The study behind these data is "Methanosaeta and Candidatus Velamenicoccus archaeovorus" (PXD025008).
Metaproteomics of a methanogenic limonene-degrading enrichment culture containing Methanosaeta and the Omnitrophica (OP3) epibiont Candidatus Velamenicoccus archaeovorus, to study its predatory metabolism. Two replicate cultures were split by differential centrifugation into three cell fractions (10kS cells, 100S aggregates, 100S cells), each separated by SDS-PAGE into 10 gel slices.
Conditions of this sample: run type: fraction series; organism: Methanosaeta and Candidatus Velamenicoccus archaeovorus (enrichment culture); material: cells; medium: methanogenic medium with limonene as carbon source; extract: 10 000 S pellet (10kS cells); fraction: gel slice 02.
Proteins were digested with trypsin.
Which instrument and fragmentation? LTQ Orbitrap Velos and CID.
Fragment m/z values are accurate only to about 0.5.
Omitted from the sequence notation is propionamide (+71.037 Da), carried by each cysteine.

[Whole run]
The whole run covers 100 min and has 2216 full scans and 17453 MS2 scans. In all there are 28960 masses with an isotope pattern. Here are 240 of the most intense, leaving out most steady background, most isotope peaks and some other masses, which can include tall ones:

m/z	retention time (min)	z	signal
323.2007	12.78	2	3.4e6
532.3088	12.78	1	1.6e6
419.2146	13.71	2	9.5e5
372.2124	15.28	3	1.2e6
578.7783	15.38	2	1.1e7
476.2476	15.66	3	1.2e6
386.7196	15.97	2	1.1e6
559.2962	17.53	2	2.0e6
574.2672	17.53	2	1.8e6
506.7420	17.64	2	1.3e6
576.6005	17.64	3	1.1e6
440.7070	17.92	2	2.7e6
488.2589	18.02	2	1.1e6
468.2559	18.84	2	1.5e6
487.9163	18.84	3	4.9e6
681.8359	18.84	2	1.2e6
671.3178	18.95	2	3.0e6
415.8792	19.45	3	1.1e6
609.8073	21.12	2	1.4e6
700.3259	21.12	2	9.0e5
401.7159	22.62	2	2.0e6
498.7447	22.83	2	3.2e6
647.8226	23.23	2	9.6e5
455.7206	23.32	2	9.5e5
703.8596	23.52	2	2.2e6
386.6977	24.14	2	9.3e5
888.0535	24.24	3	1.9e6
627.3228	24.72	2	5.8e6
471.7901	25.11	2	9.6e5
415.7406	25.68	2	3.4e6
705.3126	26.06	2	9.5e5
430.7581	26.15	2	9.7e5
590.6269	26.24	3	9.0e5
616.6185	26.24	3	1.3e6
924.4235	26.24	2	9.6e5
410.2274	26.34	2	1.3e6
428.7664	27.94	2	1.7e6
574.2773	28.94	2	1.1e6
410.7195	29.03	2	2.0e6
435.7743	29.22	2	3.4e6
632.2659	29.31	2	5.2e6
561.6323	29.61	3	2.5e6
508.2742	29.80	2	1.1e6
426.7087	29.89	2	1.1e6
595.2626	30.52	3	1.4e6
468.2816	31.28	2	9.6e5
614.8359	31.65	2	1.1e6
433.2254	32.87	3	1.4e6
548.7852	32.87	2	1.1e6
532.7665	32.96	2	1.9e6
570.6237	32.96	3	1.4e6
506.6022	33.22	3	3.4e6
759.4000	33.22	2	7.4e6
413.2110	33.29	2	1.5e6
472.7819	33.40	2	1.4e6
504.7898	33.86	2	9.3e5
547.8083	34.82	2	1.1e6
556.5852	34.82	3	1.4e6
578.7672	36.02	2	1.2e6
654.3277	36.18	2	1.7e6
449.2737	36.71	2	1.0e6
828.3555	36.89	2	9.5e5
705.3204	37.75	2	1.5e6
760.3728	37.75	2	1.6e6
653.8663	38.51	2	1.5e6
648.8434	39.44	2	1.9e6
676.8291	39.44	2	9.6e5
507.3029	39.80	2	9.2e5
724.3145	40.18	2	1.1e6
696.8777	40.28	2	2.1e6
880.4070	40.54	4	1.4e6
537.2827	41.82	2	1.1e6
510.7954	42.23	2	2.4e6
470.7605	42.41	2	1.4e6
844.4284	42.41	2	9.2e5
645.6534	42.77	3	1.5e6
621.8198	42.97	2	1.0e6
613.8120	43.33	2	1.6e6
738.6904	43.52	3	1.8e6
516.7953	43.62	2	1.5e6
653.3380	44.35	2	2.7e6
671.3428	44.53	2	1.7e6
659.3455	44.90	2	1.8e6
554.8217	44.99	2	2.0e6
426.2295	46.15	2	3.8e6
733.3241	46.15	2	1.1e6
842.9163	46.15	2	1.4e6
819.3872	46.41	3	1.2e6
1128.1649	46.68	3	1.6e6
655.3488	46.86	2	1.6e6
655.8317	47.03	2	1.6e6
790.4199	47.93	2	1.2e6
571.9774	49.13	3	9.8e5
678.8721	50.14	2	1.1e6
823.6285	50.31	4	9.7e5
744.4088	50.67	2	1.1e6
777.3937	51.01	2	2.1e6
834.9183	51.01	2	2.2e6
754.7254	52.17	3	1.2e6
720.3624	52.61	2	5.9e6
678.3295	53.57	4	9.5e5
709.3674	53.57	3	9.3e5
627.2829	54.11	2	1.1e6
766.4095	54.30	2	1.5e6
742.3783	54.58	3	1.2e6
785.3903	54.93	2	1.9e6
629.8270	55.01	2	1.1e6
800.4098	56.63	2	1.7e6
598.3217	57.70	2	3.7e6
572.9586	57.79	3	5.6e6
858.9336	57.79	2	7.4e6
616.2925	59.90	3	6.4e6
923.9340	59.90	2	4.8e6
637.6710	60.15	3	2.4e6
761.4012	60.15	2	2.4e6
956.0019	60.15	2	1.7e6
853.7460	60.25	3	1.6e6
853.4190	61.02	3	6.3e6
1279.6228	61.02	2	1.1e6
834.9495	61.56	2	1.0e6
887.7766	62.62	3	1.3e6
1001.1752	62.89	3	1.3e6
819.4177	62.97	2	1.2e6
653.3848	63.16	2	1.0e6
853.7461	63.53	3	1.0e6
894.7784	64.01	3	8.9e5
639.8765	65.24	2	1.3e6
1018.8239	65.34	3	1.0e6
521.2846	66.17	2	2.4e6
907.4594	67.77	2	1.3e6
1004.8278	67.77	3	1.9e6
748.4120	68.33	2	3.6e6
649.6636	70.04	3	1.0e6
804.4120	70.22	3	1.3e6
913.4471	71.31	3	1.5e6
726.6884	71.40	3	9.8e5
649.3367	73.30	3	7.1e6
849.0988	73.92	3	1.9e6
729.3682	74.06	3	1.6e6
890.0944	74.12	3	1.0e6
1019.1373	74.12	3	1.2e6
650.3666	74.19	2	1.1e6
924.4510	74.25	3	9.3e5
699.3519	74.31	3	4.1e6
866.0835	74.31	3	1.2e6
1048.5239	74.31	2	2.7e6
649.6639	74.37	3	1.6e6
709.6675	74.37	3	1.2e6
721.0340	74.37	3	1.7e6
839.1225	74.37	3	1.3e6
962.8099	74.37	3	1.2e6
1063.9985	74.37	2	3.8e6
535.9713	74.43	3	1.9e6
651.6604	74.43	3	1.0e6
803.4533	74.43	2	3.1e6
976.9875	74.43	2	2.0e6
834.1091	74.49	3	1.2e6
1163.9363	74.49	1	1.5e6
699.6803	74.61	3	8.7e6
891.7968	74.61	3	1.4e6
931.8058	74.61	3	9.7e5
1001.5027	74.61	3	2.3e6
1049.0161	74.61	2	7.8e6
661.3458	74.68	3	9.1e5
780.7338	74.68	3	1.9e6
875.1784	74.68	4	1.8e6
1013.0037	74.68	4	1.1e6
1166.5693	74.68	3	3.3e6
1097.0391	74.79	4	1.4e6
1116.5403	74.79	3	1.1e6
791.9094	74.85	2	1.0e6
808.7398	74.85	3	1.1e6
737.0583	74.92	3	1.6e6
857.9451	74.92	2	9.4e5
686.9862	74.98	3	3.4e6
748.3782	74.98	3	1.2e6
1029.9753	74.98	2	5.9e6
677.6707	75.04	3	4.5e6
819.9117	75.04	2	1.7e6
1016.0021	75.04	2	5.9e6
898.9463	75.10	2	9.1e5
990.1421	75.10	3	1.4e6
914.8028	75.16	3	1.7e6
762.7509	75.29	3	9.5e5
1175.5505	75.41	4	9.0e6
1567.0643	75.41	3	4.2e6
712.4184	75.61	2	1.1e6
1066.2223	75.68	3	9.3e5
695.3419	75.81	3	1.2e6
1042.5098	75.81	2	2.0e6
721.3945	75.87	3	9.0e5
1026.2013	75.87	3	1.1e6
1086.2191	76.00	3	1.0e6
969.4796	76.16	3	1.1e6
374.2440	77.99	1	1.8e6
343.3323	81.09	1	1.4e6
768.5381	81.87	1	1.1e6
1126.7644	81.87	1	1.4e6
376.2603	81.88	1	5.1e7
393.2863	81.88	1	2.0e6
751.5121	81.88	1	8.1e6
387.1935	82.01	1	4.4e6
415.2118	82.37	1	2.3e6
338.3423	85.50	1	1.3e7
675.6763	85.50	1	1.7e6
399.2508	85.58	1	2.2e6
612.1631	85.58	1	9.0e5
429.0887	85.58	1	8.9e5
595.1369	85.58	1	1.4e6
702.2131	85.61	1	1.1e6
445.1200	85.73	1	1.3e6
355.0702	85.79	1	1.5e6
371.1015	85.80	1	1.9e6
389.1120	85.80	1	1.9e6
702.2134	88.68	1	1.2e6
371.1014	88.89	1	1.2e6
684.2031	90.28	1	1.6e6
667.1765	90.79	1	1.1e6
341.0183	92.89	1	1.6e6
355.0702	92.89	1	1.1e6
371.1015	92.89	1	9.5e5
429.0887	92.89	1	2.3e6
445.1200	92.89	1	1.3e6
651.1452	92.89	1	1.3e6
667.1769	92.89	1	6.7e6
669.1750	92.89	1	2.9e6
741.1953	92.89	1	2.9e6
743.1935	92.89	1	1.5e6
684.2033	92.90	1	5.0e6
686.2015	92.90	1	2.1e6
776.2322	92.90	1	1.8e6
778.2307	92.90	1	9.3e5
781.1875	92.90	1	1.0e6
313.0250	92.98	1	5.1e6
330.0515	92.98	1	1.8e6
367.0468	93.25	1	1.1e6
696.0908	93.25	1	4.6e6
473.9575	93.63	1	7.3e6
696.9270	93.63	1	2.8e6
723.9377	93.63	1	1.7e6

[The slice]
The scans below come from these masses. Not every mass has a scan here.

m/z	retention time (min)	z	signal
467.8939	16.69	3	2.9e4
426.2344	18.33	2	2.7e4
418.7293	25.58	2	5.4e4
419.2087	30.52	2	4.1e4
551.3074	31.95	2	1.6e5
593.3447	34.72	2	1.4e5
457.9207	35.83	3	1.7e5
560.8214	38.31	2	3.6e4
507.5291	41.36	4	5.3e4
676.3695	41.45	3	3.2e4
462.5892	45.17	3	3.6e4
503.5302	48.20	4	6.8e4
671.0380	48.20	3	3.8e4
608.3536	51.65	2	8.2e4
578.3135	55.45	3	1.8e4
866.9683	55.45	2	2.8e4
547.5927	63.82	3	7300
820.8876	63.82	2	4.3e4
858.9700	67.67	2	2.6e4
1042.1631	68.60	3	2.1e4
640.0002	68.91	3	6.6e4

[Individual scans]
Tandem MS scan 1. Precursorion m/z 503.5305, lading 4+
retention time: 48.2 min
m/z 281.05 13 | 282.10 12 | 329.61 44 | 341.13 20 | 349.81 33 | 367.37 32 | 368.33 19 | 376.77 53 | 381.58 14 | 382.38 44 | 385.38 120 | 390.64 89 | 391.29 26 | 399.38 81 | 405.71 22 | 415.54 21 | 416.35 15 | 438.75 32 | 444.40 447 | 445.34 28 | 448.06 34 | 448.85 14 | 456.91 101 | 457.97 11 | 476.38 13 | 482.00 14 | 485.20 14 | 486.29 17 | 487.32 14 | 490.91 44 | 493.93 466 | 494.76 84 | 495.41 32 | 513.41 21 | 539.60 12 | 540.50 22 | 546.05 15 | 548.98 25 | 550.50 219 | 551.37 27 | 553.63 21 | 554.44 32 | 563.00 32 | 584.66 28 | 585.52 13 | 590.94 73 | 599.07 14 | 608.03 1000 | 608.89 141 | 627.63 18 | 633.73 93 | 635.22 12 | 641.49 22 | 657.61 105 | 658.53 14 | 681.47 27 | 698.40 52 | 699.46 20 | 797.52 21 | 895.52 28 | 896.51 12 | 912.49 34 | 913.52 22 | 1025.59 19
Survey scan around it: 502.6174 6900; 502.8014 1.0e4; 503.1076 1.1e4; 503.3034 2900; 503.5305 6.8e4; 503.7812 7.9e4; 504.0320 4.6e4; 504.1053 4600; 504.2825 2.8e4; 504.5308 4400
Peak annotations:
444.40,y8++
493.93,y9++
550.50,y10++
608.03,y11++
657.61,y12++
633.73,y17+++
698.40,b6+
349.81,b6++
797.52,b7+
399.38,b7++
912.49,b8+
456.91,b8++
513.41,b9++
563.00,b10++
913.52,b8+ M+1
Assignment: IKLNDNVDIVGMRPEIGK (prob. 99%)

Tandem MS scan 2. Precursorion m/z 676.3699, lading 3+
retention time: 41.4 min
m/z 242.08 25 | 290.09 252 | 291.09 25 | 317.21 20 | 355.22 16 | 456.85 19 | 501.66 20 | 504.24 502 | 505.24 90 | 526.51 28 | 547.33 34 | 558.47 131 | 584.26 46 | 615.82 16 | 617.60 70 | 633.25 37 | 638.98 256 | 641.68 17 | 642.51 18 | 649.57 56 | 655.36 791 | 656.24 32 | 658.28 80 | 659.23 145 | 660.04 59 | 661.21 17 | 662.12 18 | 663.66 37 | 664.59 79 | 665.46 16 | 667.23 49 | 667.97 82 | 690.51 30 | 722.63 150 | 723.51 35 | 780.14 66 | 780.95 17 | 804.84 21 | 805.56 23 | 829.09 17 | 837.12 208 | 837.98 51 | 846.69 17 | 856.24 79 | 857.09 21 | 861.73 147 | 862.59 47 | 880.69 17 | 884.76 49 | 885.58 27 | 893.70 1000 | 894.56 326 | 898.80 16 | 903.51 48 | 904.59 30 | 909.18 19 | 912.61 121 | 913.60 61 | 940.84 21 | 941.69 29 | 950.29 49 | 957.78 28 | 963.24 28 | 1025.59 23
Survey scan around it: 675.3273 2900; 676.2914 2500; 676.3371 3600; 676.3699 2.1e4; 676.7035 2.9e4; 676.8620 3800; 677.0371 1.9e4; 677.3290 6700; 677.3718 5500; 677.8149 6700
Peak annotations:
903.51,y8+
722.63,y13++
780.14,y14++
837.12,y15++
893.70,y16++
957.78,y17++
638.98,y17+++
242.08,b2+
584.26,b5+
1025.59,b9+
856.24,b15++
504.24,b9-H2O++
558.47,y10++ or y15+++
912.61,b16++ or b8+
904.59,y8+ M+1
Assignment: IKLNDNVDIVGM[Oxidation]RPEIGK (prob. 99%)

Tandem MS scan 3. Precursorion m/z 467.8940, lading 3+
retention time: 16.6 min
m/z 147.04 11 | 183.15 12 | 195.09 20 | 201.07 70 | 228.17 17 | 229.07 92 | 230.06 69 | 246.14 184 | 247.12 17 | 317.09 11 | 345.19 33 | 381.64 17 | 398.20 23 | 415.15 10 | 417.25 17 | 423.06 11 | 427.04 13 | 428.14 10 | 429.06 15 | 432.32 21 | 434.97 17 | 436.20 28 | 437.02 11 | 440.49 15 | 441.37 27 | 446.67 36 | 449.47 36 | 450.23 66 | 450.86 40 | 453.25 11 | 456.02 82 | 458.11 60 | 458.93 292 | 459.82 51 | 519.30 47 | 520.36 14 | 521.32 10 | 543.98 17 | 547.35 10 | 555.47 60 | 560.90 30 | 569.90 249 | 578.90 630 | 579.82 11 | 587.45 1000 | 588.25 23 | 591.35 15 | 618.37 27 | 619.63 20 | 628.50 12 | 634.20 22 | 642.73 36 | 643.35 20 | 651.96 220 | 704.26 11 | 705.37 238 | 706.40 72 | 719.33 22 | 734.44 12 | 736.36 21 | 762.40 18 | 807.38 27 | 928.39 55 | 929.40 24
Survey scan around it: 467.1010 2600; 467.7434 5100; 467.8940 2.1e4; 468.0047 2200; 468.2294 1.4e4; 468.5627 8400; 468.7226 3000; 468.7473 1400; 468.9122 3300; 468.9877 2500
Peak annotations:
246.14,y2+
432.32,y4+
587.45,y10++
651.96,y11++
229.07,b2+
578.90,b10++
569.90,b10-H2O++
201.07,a2+
Assignment: VESM[Oxidation]QIEHADVK (prob. 99%)

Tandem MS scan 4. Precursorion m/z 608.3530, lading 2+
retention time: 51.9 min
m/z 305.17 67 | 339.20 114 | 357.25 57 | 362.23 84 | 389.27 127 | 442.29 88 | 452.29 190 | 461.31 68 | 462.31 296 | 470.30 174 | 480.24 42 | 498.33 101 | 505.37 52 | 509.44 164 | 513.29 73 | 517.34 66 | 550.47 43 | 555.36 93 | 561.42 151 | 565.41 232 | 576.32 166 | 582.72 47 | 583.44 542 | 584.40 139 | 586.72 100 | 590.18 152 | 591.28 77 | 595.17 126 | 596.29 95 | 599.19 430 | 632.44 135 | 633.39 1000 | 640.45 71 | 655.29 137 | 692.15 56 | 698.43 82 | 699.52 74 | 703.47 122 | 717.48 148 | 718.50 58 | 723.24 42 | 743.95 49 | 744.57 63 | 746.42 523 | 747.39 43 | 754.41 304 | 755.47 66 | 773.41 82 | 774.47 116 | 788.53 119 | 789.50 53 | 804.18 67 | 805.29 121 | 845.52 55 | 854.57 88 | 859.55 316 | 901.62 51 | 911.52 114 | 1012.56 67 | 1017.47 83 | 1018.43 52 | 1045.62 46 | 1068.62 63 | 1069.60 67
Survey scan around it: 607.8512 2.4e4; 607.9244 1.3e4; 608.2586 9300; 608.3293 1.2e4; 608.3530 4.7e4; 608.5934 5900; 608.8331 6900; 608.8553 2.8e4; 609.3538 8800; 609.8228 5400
Peak annotations:
305.17,y3+
362.23,y4+
461.31,y5+
576.32,y6+
633.39,y7+
746.42,y8+
859.55,y9+
1045.62,y11+
357.25,b4+
470.30,b5+
583.44,b6+
640.45,b7+
755.47,b8+
854.57,b9+
911.52,b10+
1012.56,b11+
1069.60,b12+
339.20,b4-H2O+
452.29,b5-H2O+
565.41,b6-H2O+
442.29,a5+
599.19,precursor-H2O++
584.40,b6+ M+1
747.39,y8+ M+1
Assignment: GLSVILGDVGTGK (prob. 99%)

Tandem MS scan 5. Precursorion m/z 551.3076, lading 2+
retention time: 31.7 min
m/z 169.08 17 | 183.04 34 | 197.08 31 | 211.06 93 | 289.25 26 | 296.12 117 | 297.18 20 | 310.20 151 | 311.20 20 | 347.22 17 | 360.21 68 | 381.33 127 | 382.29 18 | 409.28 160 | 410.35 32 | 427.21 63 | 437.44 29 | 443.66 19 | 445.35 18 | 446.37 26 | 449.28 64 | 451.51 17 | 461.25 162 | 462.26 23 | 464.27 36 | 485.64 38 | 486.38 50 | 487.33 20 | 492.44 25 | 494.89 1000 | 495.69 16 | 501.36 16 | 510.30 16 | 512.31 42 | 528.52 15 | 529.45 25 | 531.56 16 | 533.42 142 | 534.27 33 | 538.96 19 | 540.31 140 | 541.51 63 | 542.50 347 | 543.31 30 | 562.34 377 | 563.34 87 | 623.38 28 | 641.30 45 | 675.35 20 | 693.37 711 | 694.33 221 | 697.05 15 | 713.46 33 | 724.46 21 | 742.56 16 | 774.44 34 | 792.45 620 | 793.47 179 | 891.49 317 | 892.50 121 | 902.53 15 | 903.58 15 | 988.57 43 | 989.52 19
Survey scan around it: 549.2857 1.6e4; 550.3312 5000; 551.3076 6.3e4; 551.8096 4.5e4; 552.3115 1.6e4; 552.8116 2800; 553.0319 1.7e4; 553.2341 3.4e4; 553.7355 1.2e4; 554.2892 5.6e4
Peak annotations:
289.25,y2+
360.21,y3+
461.25,y4+
562.34,y5+
693.37,y6+
792.45,y7+
891.49,y8+
446.37,y8++
988.57,y9+
494.89,y9++
211.06,b2+
310.20,b3+
409.28,b4+
540.31,b5+
641.30,b6+
774.44,y7-H2O+
623.38,b6-H2O+
724.46,b7-H2O+
381.33,a4+
512.31,a5+
542.50,precursor-H2O++
410.35,b4+ M+1
462.26,y4+ M+1
541.51,b5+ M+1
563.34,y5+ M+1
694.33,y6+ M+1
793.47,y7+ M+1
892.50,y8+ M+1
989.52,y9+ M+1
Assignment: LPVVMTTANR (prob. 99%)

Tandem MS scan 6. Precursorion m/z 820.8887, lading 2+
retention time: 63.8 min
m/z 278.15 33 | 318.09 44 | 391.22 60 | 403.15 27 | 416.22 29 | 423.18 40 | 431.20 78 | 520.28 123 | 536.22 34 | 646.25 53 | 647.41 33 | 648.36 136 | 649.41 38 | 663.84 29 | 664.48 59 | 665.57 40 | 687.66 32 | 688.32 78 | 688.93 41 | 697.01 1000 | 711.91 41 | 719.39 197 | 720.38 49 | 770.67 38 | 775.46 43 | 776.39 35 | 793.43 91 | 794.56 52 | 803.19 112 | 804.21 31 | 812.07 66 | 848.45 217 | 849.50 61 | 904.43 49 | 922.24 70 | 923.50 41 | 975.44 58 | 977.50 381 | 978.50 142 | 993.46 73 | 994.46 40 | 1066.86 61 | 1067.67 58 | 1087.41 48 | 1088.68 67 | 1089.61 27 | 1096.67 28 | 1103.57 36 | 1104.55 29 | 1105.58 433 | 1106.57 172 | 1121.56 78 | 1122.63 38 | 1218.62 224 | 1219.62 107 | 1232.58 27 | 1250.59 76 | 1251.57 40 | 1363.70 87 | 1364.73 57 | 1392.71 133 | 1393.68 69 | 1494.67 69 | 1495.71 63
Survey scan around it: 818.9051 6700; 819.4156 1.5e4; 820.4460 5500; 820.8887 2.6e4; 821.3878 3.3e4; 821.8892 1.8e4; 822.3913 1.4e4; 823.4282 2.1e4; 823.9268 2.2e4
Peak annotations:
278.15,y2+
391.22,y3+
520.28,y4+
648.36,y5+
719.39,y6+
848.45,y7+
977.50,y8+
1105.58,y9+
1218.62,y10+
1392.71,y11+
697.01,y11++
423.18,b3+
536.22,b4+
664.48,b5+
793.43,b6+
993.46,b8+
1121.56,b9+
1250.59,b10+
1363.70,b11+
1494.67,b12+
646.25,b5-H2O+
775.46,b6-H2O+
904.43,b7-H2O+
975.44,b8-H2O+
1103.57,b9-H2O+
1232.58,b10-H2O+
812.07,precursor-H2O++
649.41,y5+ M+1
720.38,y6+ M+1
794.56,b6+ M+1
849.50,y7+ M+1
978.50,y8+ M+1
994.46,b8+ M+1
1106.57,y9+ M+1
1122.63,b9+ M+1
1219.62,y10+ M+1
1251.57,b10+ M+1
1364.73,b11+ M+1
1393.68,y11+ M+1
1495.71,b12+ M+1
Assignment: TFCLQEEAQELMK (prob. 99%)

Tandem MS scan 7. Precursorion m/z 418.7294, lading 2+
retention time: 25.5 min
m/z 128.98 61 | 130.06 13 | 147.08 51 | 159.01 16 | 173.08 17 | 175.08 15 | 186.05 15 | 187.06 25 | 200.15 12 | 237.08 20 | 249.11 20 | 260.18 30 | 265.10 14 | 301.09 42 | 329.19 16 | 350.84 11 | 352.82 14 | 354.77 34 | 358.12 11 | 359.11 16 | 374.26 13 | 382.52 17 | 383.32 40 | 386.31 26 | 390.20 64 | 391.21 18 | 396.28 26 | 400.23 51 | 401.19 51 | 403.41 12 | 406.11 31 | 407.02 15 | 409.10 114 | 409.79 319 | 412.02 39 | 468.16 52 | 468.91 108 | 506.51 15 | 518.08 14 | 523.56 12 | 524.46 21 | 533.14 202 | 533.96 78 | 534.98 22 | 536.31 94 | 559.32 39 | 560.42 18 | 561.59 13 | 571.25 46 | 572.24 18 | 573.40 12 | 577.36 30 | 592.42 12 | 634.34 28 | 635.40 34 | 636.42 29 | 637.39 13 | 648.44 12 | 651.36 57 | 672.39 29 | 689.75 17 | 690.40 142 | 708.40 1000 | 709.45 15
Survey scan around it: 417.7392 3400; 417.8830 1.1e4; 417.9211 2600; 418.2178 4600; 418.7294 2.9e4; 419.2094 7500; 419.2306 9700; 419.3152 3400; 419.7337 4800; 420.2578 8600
Peak annotations:
147.08,y1+
260.18,y2+
536.31,y4+
651.36,y5+
708.40,y6+
354.77,y6++
301.09,b3+
577.36,b5+
690.40,b6+
390.20,y3-NH3+
634.34,y5-NH3+
559.32,b5-H2O+
672.39,b6-H2O+
409.79,precursor-H2O++
391.21,y3-NH3+ M+1
560.42,b5-H2O+ M+1
709.45,y6+ M+1
Assignment: KGDEFLK (prob. 75%); alternatively GAGDIYIK (prob. 25%)

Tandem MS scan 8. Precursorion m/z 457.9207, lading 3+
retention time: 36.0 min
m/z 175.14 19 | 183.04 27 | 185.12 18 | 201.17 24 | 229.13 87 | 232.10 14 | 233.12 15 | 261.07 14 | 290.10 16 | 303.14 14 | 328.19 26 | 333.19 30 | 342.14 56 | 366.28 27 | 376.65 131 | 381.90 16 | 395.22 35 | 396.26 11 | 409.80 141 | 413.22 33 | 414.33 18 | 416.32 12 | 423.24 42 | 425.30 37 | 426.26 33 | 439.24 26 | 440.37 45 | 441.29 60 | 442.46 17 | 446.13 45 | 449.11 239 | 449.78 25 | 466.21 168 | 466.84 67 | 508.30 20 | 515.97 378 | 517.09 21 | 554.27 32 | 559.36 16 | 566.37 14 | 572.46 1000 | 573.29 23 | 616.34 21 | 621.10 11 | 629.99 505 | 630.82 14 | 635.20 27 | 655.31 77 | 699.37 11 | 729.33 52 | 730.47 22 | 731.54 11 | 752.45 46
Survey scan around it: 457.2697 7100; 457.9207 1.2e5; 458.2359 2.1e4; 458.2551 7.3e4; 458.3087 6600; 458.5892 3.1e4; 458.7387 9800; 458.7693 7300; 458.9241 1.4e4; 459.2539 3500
Peak annotations:
366.28,y6++
409.80,y7++
466.21,y8++
572.46,y10++
629.99,y11++
229.13,b2+
342.14,b3+
441.29,b4+
554.27,b5+
423.24,b4-H2O+
515.97,y9++ or y4+
442.46,b4+ M+1
Assignment: IDLVISSKPEDR (prob. 99%)

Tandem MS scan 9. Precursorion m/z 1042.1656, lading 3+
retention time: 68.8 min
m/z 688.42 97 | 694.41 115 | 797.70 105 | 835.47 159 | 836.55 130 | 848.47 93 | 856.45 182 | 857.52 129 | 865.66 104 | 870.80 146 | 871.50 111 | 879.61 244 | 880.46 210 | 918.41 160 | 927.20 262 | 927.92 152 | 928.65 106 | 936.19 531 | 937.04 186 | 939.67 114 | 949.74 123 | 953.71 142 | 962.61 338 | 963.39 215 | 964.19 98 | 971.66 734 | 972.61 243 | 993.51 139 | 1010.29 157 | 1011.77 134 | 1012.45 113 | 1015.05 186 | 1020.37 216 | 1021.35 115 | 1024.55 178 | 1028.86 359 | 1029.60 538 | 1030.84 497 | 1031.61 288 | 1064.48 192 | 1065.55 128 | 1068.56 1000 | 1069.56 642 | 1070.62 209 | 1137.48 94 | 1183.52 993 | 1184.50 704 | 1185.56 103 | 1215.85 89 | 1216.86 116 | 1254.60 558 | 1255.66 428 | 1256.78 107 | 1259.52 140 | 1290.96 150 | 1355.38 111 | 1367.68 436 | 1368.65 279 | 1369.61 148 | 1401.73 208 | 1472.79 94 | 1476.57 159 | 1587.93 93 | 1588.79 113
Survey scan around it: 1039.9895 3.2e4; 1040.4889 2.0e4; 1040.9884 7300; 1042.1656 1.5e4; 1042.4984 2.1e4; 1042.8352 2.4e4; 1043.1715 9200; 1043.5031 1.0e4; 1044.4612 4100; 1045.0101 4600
Peak annotations:
856.45,y6+
1068.56,y8+
1183.52,y9+
1254.60,y10+
1367.68,y11+
918.41,y15++
1259.52,y21++
835.47,b7+
1064.48,b9+
879.61,b15++
936.19,b16++
971.66,b17++
1028.86,b18++
1216.86,b21++
962.61,b17-H2O++
694.41,a6+
857.52,y6+ M+1
1065.55,b9+ M+1
1069.56,y8+ M+1
1184.50,y9+ M+1
1255.66,y10+ M+1
1368.65,y11+ M+1
Assignment: TTYKLDIDNPQTM[Oxidation]GYLADPDYYLEIR (prob. 99%)

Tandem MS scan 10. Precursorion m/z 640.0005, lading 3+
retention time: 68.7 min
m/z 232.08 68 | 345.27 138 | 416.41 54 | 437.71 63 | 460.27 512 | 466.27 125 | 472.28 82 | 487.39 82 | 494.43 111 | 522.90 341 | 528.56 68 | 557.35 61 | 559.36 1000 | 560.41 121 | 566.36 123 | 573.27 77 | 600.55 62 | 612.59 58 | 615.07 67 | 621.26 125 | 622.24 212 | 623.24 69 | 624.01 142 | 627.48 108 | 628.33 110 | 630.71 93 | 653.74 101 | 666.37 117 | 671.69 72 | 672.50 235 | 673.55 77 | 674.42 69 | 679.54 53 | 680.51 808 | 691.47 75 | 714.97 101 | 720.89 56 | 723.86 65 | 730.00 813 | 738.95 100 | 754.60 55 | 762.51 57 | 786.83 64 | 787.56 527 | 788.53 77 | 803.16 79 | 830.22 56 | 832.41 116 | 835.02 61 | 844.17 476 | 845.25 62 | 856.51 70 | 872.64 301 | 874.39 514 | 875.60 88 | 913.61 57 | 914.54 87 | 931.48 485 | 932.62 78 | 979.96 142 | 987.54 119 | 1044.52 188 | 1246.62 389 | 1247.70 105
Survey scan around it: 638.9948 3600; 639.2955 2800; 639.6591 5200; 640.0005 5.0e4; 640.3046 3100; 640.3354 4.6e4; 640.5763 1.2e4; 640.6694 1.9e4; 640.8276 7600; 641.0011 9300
Peak annotations:
232.08,y2+
345.27,y3+
460.27,y4+
559.36,y5+
672.50,y6+
874.39,y8+
437.71,y8++
987.54,y9+
494.43,y9++
723.86,y14++
803.16,y16++
472.28,b6+
573.27,b7+
832.41,b10+
931.48,b11+
466.27,b11++
1044.52,b12+
522.90,b12++
566.36,b13++
1246.62,b14+
624.01,b14++
680.51,b15++
730.00,b16++
844.17,b18++
872.64,b19++
856.51,y8-H2O+
714.97,y14-H2O++
557.35,b13-H2O++
720.89,b16-H2O++
835.02,b18-H2O++
787.56,y7+ or b17++
560.41,y5+ M+1
932.62,b11+ M+1
1247.70,b14+ M+1
Assignment: GAGQSATTSAVISDIVDLGR (prob. 99%)

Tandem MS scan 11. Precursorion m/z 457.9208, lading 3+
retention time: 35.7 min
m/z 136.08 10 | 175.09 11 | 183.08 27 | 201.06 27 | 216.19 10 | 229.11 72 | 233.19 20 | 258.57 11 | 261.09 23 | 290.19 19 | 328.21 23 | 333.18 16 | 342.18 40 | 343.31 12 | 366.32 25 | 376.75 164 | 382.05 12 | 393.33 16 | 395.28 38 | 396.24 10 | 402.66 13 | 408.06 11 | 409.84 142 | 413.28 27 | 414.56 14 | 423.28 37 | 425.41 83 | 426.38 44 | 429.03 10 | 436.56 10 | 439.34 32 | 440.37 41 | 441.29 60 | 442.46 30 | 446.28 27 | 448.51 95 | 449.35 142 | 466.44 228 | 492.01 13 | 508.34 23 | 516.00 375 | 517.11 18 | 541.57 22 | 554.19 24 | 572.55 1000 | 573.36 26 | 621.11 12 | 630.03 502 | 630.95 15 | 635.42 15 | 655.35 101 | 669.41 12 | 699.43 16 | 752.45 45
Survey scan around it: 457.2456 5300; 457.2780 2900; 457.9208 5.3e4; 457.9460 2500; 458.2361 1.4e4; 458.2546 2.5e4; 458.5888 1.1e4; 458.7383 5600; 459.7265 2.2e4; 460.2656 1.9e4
The same precursor as scan 8 and at about the same time. The peaks in common include that scan's b3+, b4+, b5+, y6++, y7++, y8++, y10++ and y11++.
Peak annotations:
366.32,y6++
409.84,y7++
466.44,y8++
572.55,y10++
630.03,y11++
229.11,b2+
342.18,b3+
441.29,b4+
554.19,b5+
423.28,b4-H2O+
201.06,a2+
413.28,a4+
516.00,y9++ or y4+
Assignment: IDLVISSKPEDR (prob. 99%)

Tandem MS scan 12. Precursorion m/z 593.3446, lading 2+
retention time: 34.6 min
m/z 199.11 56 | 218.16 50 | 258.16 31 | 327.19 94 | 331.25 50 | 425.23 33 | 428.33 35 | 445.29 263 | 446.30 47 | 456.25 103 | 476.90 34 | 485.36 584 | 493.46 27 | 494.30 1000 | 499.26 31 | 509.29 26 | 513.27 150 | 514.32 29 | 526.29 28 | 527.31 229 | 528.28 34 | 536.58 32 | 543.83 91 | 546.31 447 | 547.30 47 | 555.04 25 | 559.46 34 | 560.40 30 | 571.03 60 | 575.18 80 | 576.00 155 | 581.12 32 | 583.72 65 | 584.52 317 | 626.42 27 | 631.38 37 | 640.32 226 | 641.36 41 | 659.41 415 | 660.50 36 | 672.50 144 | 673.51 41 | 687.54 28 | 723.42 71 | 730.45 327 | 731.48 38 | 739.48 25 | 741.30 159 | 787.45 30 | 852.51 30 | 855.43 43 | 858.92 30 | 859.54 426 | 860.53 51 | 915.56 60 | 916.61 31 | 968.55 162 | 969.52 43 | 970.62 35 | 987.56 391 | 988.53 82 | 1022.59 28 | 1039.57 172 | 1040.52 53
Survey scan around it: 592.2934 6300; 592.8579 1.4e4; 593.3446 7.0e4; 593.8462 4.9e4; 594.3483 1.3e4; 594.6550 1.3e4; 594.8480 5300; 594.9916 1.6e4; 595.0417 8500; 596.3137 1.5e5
Peak annotations:
218.16,y2+
331.25,y3+
445.29,y4+
546.31,y5+
659.41,y6+
730.45,y7+
859.54,y8+
987.56,y9+
494.30,y9++
543.83,y10++
199.11,b2+
327.19,b3+
456.25,b4+
527.31,b5+
640.32,b6+
741.30,b7+
855.43,b8+
968.55,b9+
1039.57,b10+
485.36,y9-H2O++
509.29,b5-H2O+
723.42,b7-H2O+
1022.59,b10-NH3+
499.26,a5+
584.52,precursor-H2O++
446.30,y4+ M+1
547.30,y5+ M+1
660.50,y6+ M+1
731.48,y7+ M+1
860.53,y8+ M+1
988.53,y9+ M+1
1040.52,b10+ M+1
Assignment: VVQEALTNIAK (prob. 99%)

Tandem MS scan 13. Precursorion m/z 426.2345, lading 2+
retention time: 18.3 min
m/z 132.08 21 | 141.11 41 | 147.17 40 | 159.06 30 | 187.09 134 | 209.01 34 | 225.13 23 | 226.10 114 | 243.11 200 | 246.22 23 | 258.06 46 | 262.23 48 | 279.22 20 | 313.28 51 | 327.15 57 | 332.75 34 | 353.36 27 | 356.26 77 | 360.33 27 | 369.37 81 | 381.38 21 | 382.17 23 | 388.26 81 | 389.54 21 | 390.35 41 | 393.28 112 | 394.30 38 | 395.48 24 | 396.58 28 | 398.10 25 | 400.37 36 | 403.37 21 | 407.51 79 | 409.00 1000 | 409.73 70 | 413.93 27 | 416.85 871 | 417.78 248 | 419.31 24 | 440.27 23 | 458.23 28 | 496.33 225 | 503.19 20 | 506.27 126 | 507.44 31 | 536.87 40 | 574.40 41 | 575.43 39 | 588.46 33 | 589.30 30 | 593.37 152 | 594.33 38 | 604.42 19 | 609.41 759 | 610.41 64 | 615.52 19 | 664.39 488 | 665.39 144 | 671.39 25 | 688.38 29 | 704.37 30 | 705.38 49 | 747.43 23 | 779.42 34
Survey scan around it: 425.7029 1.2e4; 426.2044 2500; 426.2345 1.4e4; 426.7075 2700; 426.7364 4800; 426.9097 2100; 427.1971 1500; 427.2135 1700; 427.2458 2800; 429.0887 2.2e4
Peak annotations:
147.17,y1+
246.22,y2+
496.33,y4+
609.41,y5+
369.37,y6++
243.11,b2+
356.26,b3+
705.38,b6+
225.13,b2-H2O+
226.10,b2-NH3+
688.38,b6-NH3+
416.85,precursor-H2O++
610.41,y5+ M+1
Assignment: NQLSYVK (prob. 99%)

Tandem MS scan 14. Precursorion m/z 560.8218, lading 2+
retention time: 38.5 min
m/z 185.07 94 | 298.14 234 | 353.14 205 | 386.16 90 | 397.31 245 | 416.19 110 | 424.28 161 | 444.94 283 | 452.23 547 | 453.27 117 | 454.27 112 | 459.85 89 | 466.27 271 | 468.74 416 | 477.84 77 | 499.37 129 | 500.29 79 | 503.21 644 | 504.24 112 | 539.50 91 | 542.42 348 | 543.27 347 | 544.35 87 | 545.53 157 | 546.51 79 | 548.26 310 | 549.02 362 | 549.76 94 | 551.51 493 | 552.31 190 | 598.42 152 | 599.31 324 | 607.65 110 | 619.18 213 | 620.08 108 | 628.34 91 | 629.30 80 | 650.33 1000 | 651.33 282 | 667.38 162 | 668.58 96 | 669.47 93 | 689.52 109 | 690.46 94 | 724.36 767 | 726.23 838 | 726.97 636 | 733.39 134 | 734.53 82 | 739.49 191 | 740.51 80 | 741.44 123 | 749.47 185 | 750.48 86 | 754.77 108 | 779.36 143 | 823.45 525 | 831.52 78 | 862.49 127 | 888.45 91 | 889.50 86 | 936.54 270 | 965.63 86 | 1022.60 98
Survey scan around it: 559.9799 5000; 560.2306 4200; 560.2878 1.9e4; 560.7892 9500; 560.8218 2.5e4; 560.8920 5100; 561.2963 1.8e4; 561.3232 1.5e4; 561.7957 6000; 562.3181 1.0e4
Peak annotations:
452.23,y4+
667.38,y6+
724.36,y7+
823.45,y8+
936.54,y9+
468.74,y9++
185.07,b2+
298.14,b3+
397.31,b4+
650.33,y6-NH3+
551.51,precursor-H2O++
453.27,y4+ M+1
651.33,y6-NH3+ M+1
Assignment: AIIVGSQTFGK (prob. 99%)

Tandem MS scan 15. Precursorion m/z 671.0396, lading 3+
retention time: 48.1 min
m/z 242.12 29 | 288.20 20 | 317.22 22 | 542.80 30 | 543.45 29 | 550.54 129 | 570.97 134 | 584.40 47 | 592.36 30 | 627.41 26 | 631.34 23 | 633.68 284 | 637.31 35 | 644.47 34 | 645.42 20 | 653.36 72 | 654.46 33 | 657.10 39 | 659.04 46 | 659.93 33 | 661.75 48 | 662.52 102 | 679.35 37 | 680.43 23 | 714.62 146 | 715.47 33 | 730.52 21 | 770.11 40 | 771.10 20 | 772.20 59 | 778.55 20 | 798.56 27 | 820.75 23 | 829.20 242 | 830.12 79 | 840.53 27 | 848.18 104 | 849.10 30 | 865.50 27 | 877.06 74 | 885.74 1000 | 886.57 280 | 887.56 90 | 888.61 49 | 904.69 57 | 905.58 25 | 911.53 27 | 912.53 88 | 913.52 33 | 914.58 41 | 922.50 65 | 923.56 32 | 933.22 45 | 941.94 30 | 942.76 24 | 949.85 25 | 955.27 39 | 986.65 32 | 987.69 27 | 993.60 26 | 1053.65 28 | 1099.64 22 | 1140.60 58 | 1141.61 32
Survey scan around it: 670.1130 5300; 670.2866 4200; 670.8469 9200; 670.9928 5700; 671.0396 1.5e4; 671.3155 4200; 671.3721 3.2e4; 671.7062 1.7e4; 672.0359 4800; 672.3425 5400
Same neutral mass as scan 1, in a different charge state and at about the same time. The peaks in common include that scan's b8+, y10++ and y17+++.
Peak annotations:
317.22,y3+
543.45,y5+
986.65,y9+
1099.64,y10+
550.54,y10++
714.62,y13++
829.20,y15++
885.74,y16++
633.68,y17+++
242.12,b2+
584.40,b5+
912.53,b8+
848.18,b15++
904.69,b16++
933.22,b17++
913.52,b8+ M+1
Assignment: IKLNDNVDIVGMRPEIGK (prob. 99%)

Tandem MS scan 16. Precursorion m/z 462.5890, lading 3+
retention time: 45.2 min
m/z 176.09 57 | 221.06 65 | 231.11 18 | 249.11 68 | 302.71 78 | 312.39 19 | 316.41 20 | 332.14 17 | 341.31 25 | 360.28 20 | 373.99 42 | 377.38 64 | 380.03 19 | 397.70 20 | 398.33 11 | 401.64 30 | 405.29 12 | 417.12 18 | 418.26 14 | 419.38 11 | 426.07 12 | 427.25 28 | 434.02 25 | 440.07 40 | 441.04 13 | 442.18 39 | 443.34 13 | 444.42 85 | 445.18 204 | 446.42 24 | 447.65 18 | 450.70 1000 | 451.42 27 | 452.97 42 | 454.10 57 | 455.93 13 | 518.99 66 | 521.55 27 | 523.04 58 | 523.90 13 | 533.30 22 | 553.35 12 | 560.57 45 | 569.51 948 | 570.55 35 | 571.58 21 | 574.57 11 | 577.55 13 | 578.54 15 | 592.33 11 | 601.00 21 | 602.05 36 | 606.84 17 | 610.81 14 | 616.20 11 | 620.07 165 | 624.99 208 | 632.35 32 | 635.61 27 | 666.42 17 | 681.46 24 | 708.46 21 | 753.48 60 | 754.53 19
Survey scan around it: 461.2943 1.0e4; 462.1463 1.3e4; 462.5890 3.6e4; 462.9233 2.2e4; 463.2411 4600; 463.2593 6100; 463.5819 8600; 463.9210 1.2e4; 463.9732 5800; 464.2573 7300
Peak annotations:
681.46,y6+
341.31,y6++
397.70,y7++
518.99,y9++
569.51,y10++
620.07,y11++
249.11,b2+
Assignment: FTTELIGAIQHR (prob. 99%)

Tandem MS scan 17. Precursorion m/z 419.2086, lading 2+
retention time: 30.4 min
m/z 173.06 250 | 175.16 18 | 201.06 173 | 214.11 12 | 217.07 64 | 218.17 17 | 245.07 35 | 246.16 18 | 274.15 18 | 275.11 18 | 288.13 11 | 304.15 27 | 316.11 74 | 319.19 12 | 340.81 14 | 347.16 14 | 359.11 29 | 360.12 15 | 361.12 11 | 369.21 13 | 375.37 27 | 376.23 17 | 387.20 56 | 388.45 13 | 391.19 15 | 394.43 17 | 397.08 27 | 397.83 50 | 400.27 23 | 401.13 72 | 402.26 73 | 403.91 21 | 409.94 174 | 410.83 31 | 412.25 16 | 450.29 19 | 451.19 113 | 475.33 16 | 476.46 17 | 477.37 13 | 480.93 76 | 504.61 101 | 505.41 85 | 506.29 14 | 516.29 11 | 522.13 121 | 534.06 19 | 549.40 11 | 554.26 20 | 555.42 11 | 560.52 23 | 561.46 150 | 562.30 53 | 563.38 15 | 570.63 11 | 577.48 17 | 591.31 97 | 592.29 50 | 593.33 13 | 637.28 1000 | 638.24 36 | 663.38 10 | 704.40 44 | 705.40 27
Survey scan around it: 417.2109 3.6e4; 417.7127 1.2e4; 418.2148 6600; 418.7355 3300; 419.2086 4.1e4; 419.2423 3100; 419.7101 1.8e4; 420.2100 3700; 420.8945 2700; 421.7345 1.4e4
Peak annotations:
304.15,y2+
451.19,y3+
522.13,y4+
637.28,y5+
201.06,b2+
316.11,b3+
387.20,b4+
173.06,a2+
359.11,a4+
409.94,precursor-H2O++
638.24,y5+ M+1
Assignment: SLDAFER (prob. 99%)

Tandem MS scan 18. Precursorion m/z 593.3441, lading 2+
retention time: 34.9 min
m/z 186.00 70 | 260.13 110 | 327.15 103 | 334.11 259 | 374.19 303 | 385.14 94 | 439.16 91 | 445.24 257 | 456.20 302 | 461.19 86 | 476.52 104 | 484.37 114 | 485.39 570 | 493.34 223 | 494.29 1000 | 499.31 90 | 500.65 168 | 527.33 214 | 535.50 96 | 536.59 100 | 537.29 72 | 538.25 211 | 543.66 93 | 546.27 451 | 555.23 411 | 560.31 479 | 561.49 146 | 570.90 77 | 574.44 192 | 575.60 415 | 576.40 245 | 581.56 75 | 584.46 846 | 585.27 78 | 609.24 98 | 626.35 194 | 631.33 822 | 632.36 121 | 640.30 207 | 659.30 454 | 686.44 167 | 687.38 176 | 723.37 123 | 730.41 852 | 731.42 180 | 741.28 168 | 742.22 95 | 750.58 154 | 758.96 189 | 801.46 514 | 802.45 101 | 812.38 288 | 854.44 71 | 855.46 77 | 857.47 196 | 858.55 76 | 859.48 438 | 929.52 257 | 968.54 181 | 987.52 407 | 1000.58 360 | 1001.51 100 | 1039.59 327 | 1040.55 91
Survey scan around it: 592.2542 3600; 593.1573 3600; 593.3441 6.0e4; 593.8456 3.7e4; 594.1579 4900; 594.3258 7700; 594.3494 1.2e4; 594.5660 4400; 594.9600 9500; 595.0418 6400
The same precursor as scan 12 and at about the same time. The peaks in common include that scan's b10+, y4+, y5+, y6+, y7+, y8+, y9+ and y9++.
Peak annotations:
445.24,y4+
546.27,y5+
659.30,y6+
730.41,y7+
859.48,y8+
987.52,y9+
494.29,y9++
327.15,b3+
456.20,b4+
527.33,b5+
640.30,b6+
741.28,b7+
855.46,b8+
968.54,b9+
1039.59,b10+
439.16,b4-NH3+
723.37,b7-H2O+
584.46,precursor-H2O++
731.42,y7+ M+1
742.22,b7+ M+1
1040.55,b10+ M+1
Assignment: VVQEALTNIAK (prob. 99%)

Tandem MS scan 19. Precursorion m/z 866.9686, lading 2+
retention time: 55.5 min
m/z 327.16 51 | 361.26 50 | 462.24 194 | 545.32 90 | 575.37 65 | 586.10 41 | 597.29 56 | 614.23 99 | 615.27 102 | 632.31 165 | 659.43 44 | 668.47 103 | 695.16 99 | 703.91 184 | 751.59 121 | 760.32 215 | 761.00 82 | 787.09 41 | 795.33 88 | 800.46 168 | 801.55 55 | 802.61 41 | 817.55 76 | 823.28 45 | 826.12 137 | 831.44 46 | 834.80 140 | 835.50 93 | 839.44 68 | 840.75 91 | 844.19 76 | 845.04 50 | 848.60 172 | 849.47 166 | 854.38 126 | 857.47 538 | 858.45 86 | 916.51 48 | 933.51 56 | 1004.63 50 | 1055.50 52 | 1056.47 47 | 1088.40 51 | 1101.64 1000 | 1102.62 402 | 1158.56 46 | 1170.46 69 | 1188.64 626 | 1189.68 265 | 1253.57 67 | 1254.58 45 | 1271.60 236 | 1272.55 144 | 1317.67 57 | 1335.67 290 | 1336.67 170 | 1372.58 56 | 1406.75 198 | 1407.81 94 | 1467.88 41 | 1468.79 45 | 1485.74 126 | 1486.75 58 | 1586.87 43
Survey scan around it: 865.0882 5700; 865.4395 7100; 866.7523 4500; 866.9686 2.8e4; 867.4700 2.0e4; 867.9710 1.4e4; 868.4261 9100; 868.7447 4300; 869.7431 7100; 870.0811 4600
Peak annotations:
361.26,y3+
462.24,y4+
575.37,y5+
800.46,y7+
857.47,y8+
1004.63,y9+
1101.64,y10+
1188.64,y11+
1335.67,y12+
668.47,y12++
1406.75,y13+
703.91,y13++
760.32,y14++
817.55,y15++
327.16,b3+
545.32,b5+
632.31,b6+
933.51,b9+
1158.56,b11+
1271.60,b12+
1372.58,b13+
1485.74,b14+
1586.87,b15+
839.44,y8-H2O+
1317.67,y12-H2O+
659.43,y12-H2O++
751.59,y14-H2O++
614.23,b6-H2O+
615.27,b6-NH3+
916.51,b9-NH3+
1253.57,b12-H2O+
1467.88,b14-H2O+
1468.79,b14-NH3+
801.55,y7+ M+1
858.45,y8+ M+1
1102.62,y10+ M+1
1189.68,y11+ M+1
1272.55,b12+ M+1
1336.67,y12+ M+1
1407.81,y13+ M+1
1486.75,b14+ M+1
Assignment: VNIAM[Oxidation]SPFGPQITITK (prob. 99%)

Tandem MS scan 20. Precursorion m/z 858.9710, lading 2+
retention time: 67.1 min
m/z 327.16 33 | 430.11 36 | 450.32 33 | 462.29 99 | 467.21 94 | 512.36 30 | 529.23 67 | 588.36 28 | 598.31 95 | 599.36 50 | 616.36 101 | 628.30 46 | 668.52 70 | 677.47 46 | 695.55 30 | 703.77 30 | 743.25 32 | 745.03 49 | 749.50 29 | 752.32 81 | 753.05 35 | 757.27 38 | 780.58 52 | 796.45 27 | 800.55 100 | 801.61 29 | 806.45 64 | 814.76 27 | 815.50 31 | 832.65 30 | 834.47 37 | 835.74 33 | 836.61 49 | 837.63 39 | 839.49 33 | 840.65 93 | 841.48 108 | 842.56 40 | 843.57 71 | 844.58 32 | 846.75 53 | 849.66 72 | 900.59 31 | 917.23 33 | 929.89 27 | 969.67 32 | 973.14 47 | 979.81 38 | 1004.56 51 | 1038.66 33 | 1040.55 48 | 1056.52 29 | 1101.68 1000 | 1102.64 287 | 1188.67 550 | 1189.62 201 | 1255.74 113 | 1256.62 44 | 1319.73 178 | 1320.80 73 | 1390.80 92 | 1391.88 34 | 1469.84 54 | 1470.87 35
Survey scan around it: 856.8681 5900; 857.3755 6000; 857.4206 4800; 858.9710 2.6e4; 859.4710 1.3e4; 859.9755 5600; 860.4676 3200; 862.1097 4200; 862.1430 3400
Compared with scan 19, this peptide measures about 16.00 Da lighter. Recurring here: scan 19's b3+, y4+, y7+, y9+, y10+ and y11+. Shifted by that mass: that scan's b5+ to 529.23, b6+ to 616.36, b12+ to 1255.74, b14+ to 1469.84, y12+ to 1319.73.
Peak annotations:
462.29,y4+
800.55,y7+
1004.56,y9+
1101.68,y10+
1188.67,y11+
1319.73,y12+
1390.80,y13+
752.32,y14++
327.16,b3+
529.23,b5+
616.36,b6+
1255.74,b12+
1469.84,b14+
839.49,y8-H2O+
512.36,b5-NH3+
598.31,b6-H2O+
588.36,a6+
801.61,y7+ M+1
1102.64,y10+ M+1
1189.62,y11+ M+1
1256.62,b12+ M+1
1320.80,y12+ M+1
1391.88,y13+ M+1
1470.87,b14+ M+1
Assignment: VNIAMSPFGPQITITK (prob. 99%)

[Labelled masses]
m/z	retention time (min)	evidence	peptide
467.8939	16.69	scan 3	VESM[Oxidation]QIEHADVK
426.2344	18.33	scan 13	NQLSYVK
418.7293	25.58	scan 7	KGDEFLK (uncertain)
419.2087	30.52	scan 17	SLDAFER
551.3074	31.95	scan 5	LPVVMTTANR
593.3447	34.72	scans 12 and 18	VVQEALTNIAK
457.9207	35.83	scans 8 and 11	IDLVISSKPEDR
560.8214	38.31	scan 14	AIIVGSQTFGK
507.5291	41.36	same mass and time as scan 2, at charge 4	IKLNDNVDIVGM[Oxidation]RPEIGK
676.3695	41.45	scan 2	IKLNDNVDIVGM[Oxidation]RPEIGK
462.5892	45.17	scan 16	FTTELIGAIQHR
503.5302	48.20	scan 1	IKLNDNVDIVGMRPEIGK
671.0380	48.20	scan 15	IKLNDNVDIVGMRPEIGK
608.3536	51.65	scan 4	GLSVILGDVGTGK
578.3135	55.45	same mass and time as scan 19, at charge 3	VNIAM[Oxidation]SPFGPQITITK
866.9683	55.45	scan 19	VNIAM[Oxidation]SPFGPQITITK
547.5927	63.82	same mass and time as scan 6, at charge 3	TFCLQEEAQELMK
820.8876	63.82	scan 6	TFCLQEEAQELMK
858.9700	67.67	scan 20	VNIAMSPFGPQITITK
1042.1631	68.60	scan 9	TTYKLDIDNPQTM[Oxidation]GYLADPDYYLEIR
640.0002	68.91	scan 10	GAGQSATTSAVISDIVDLGR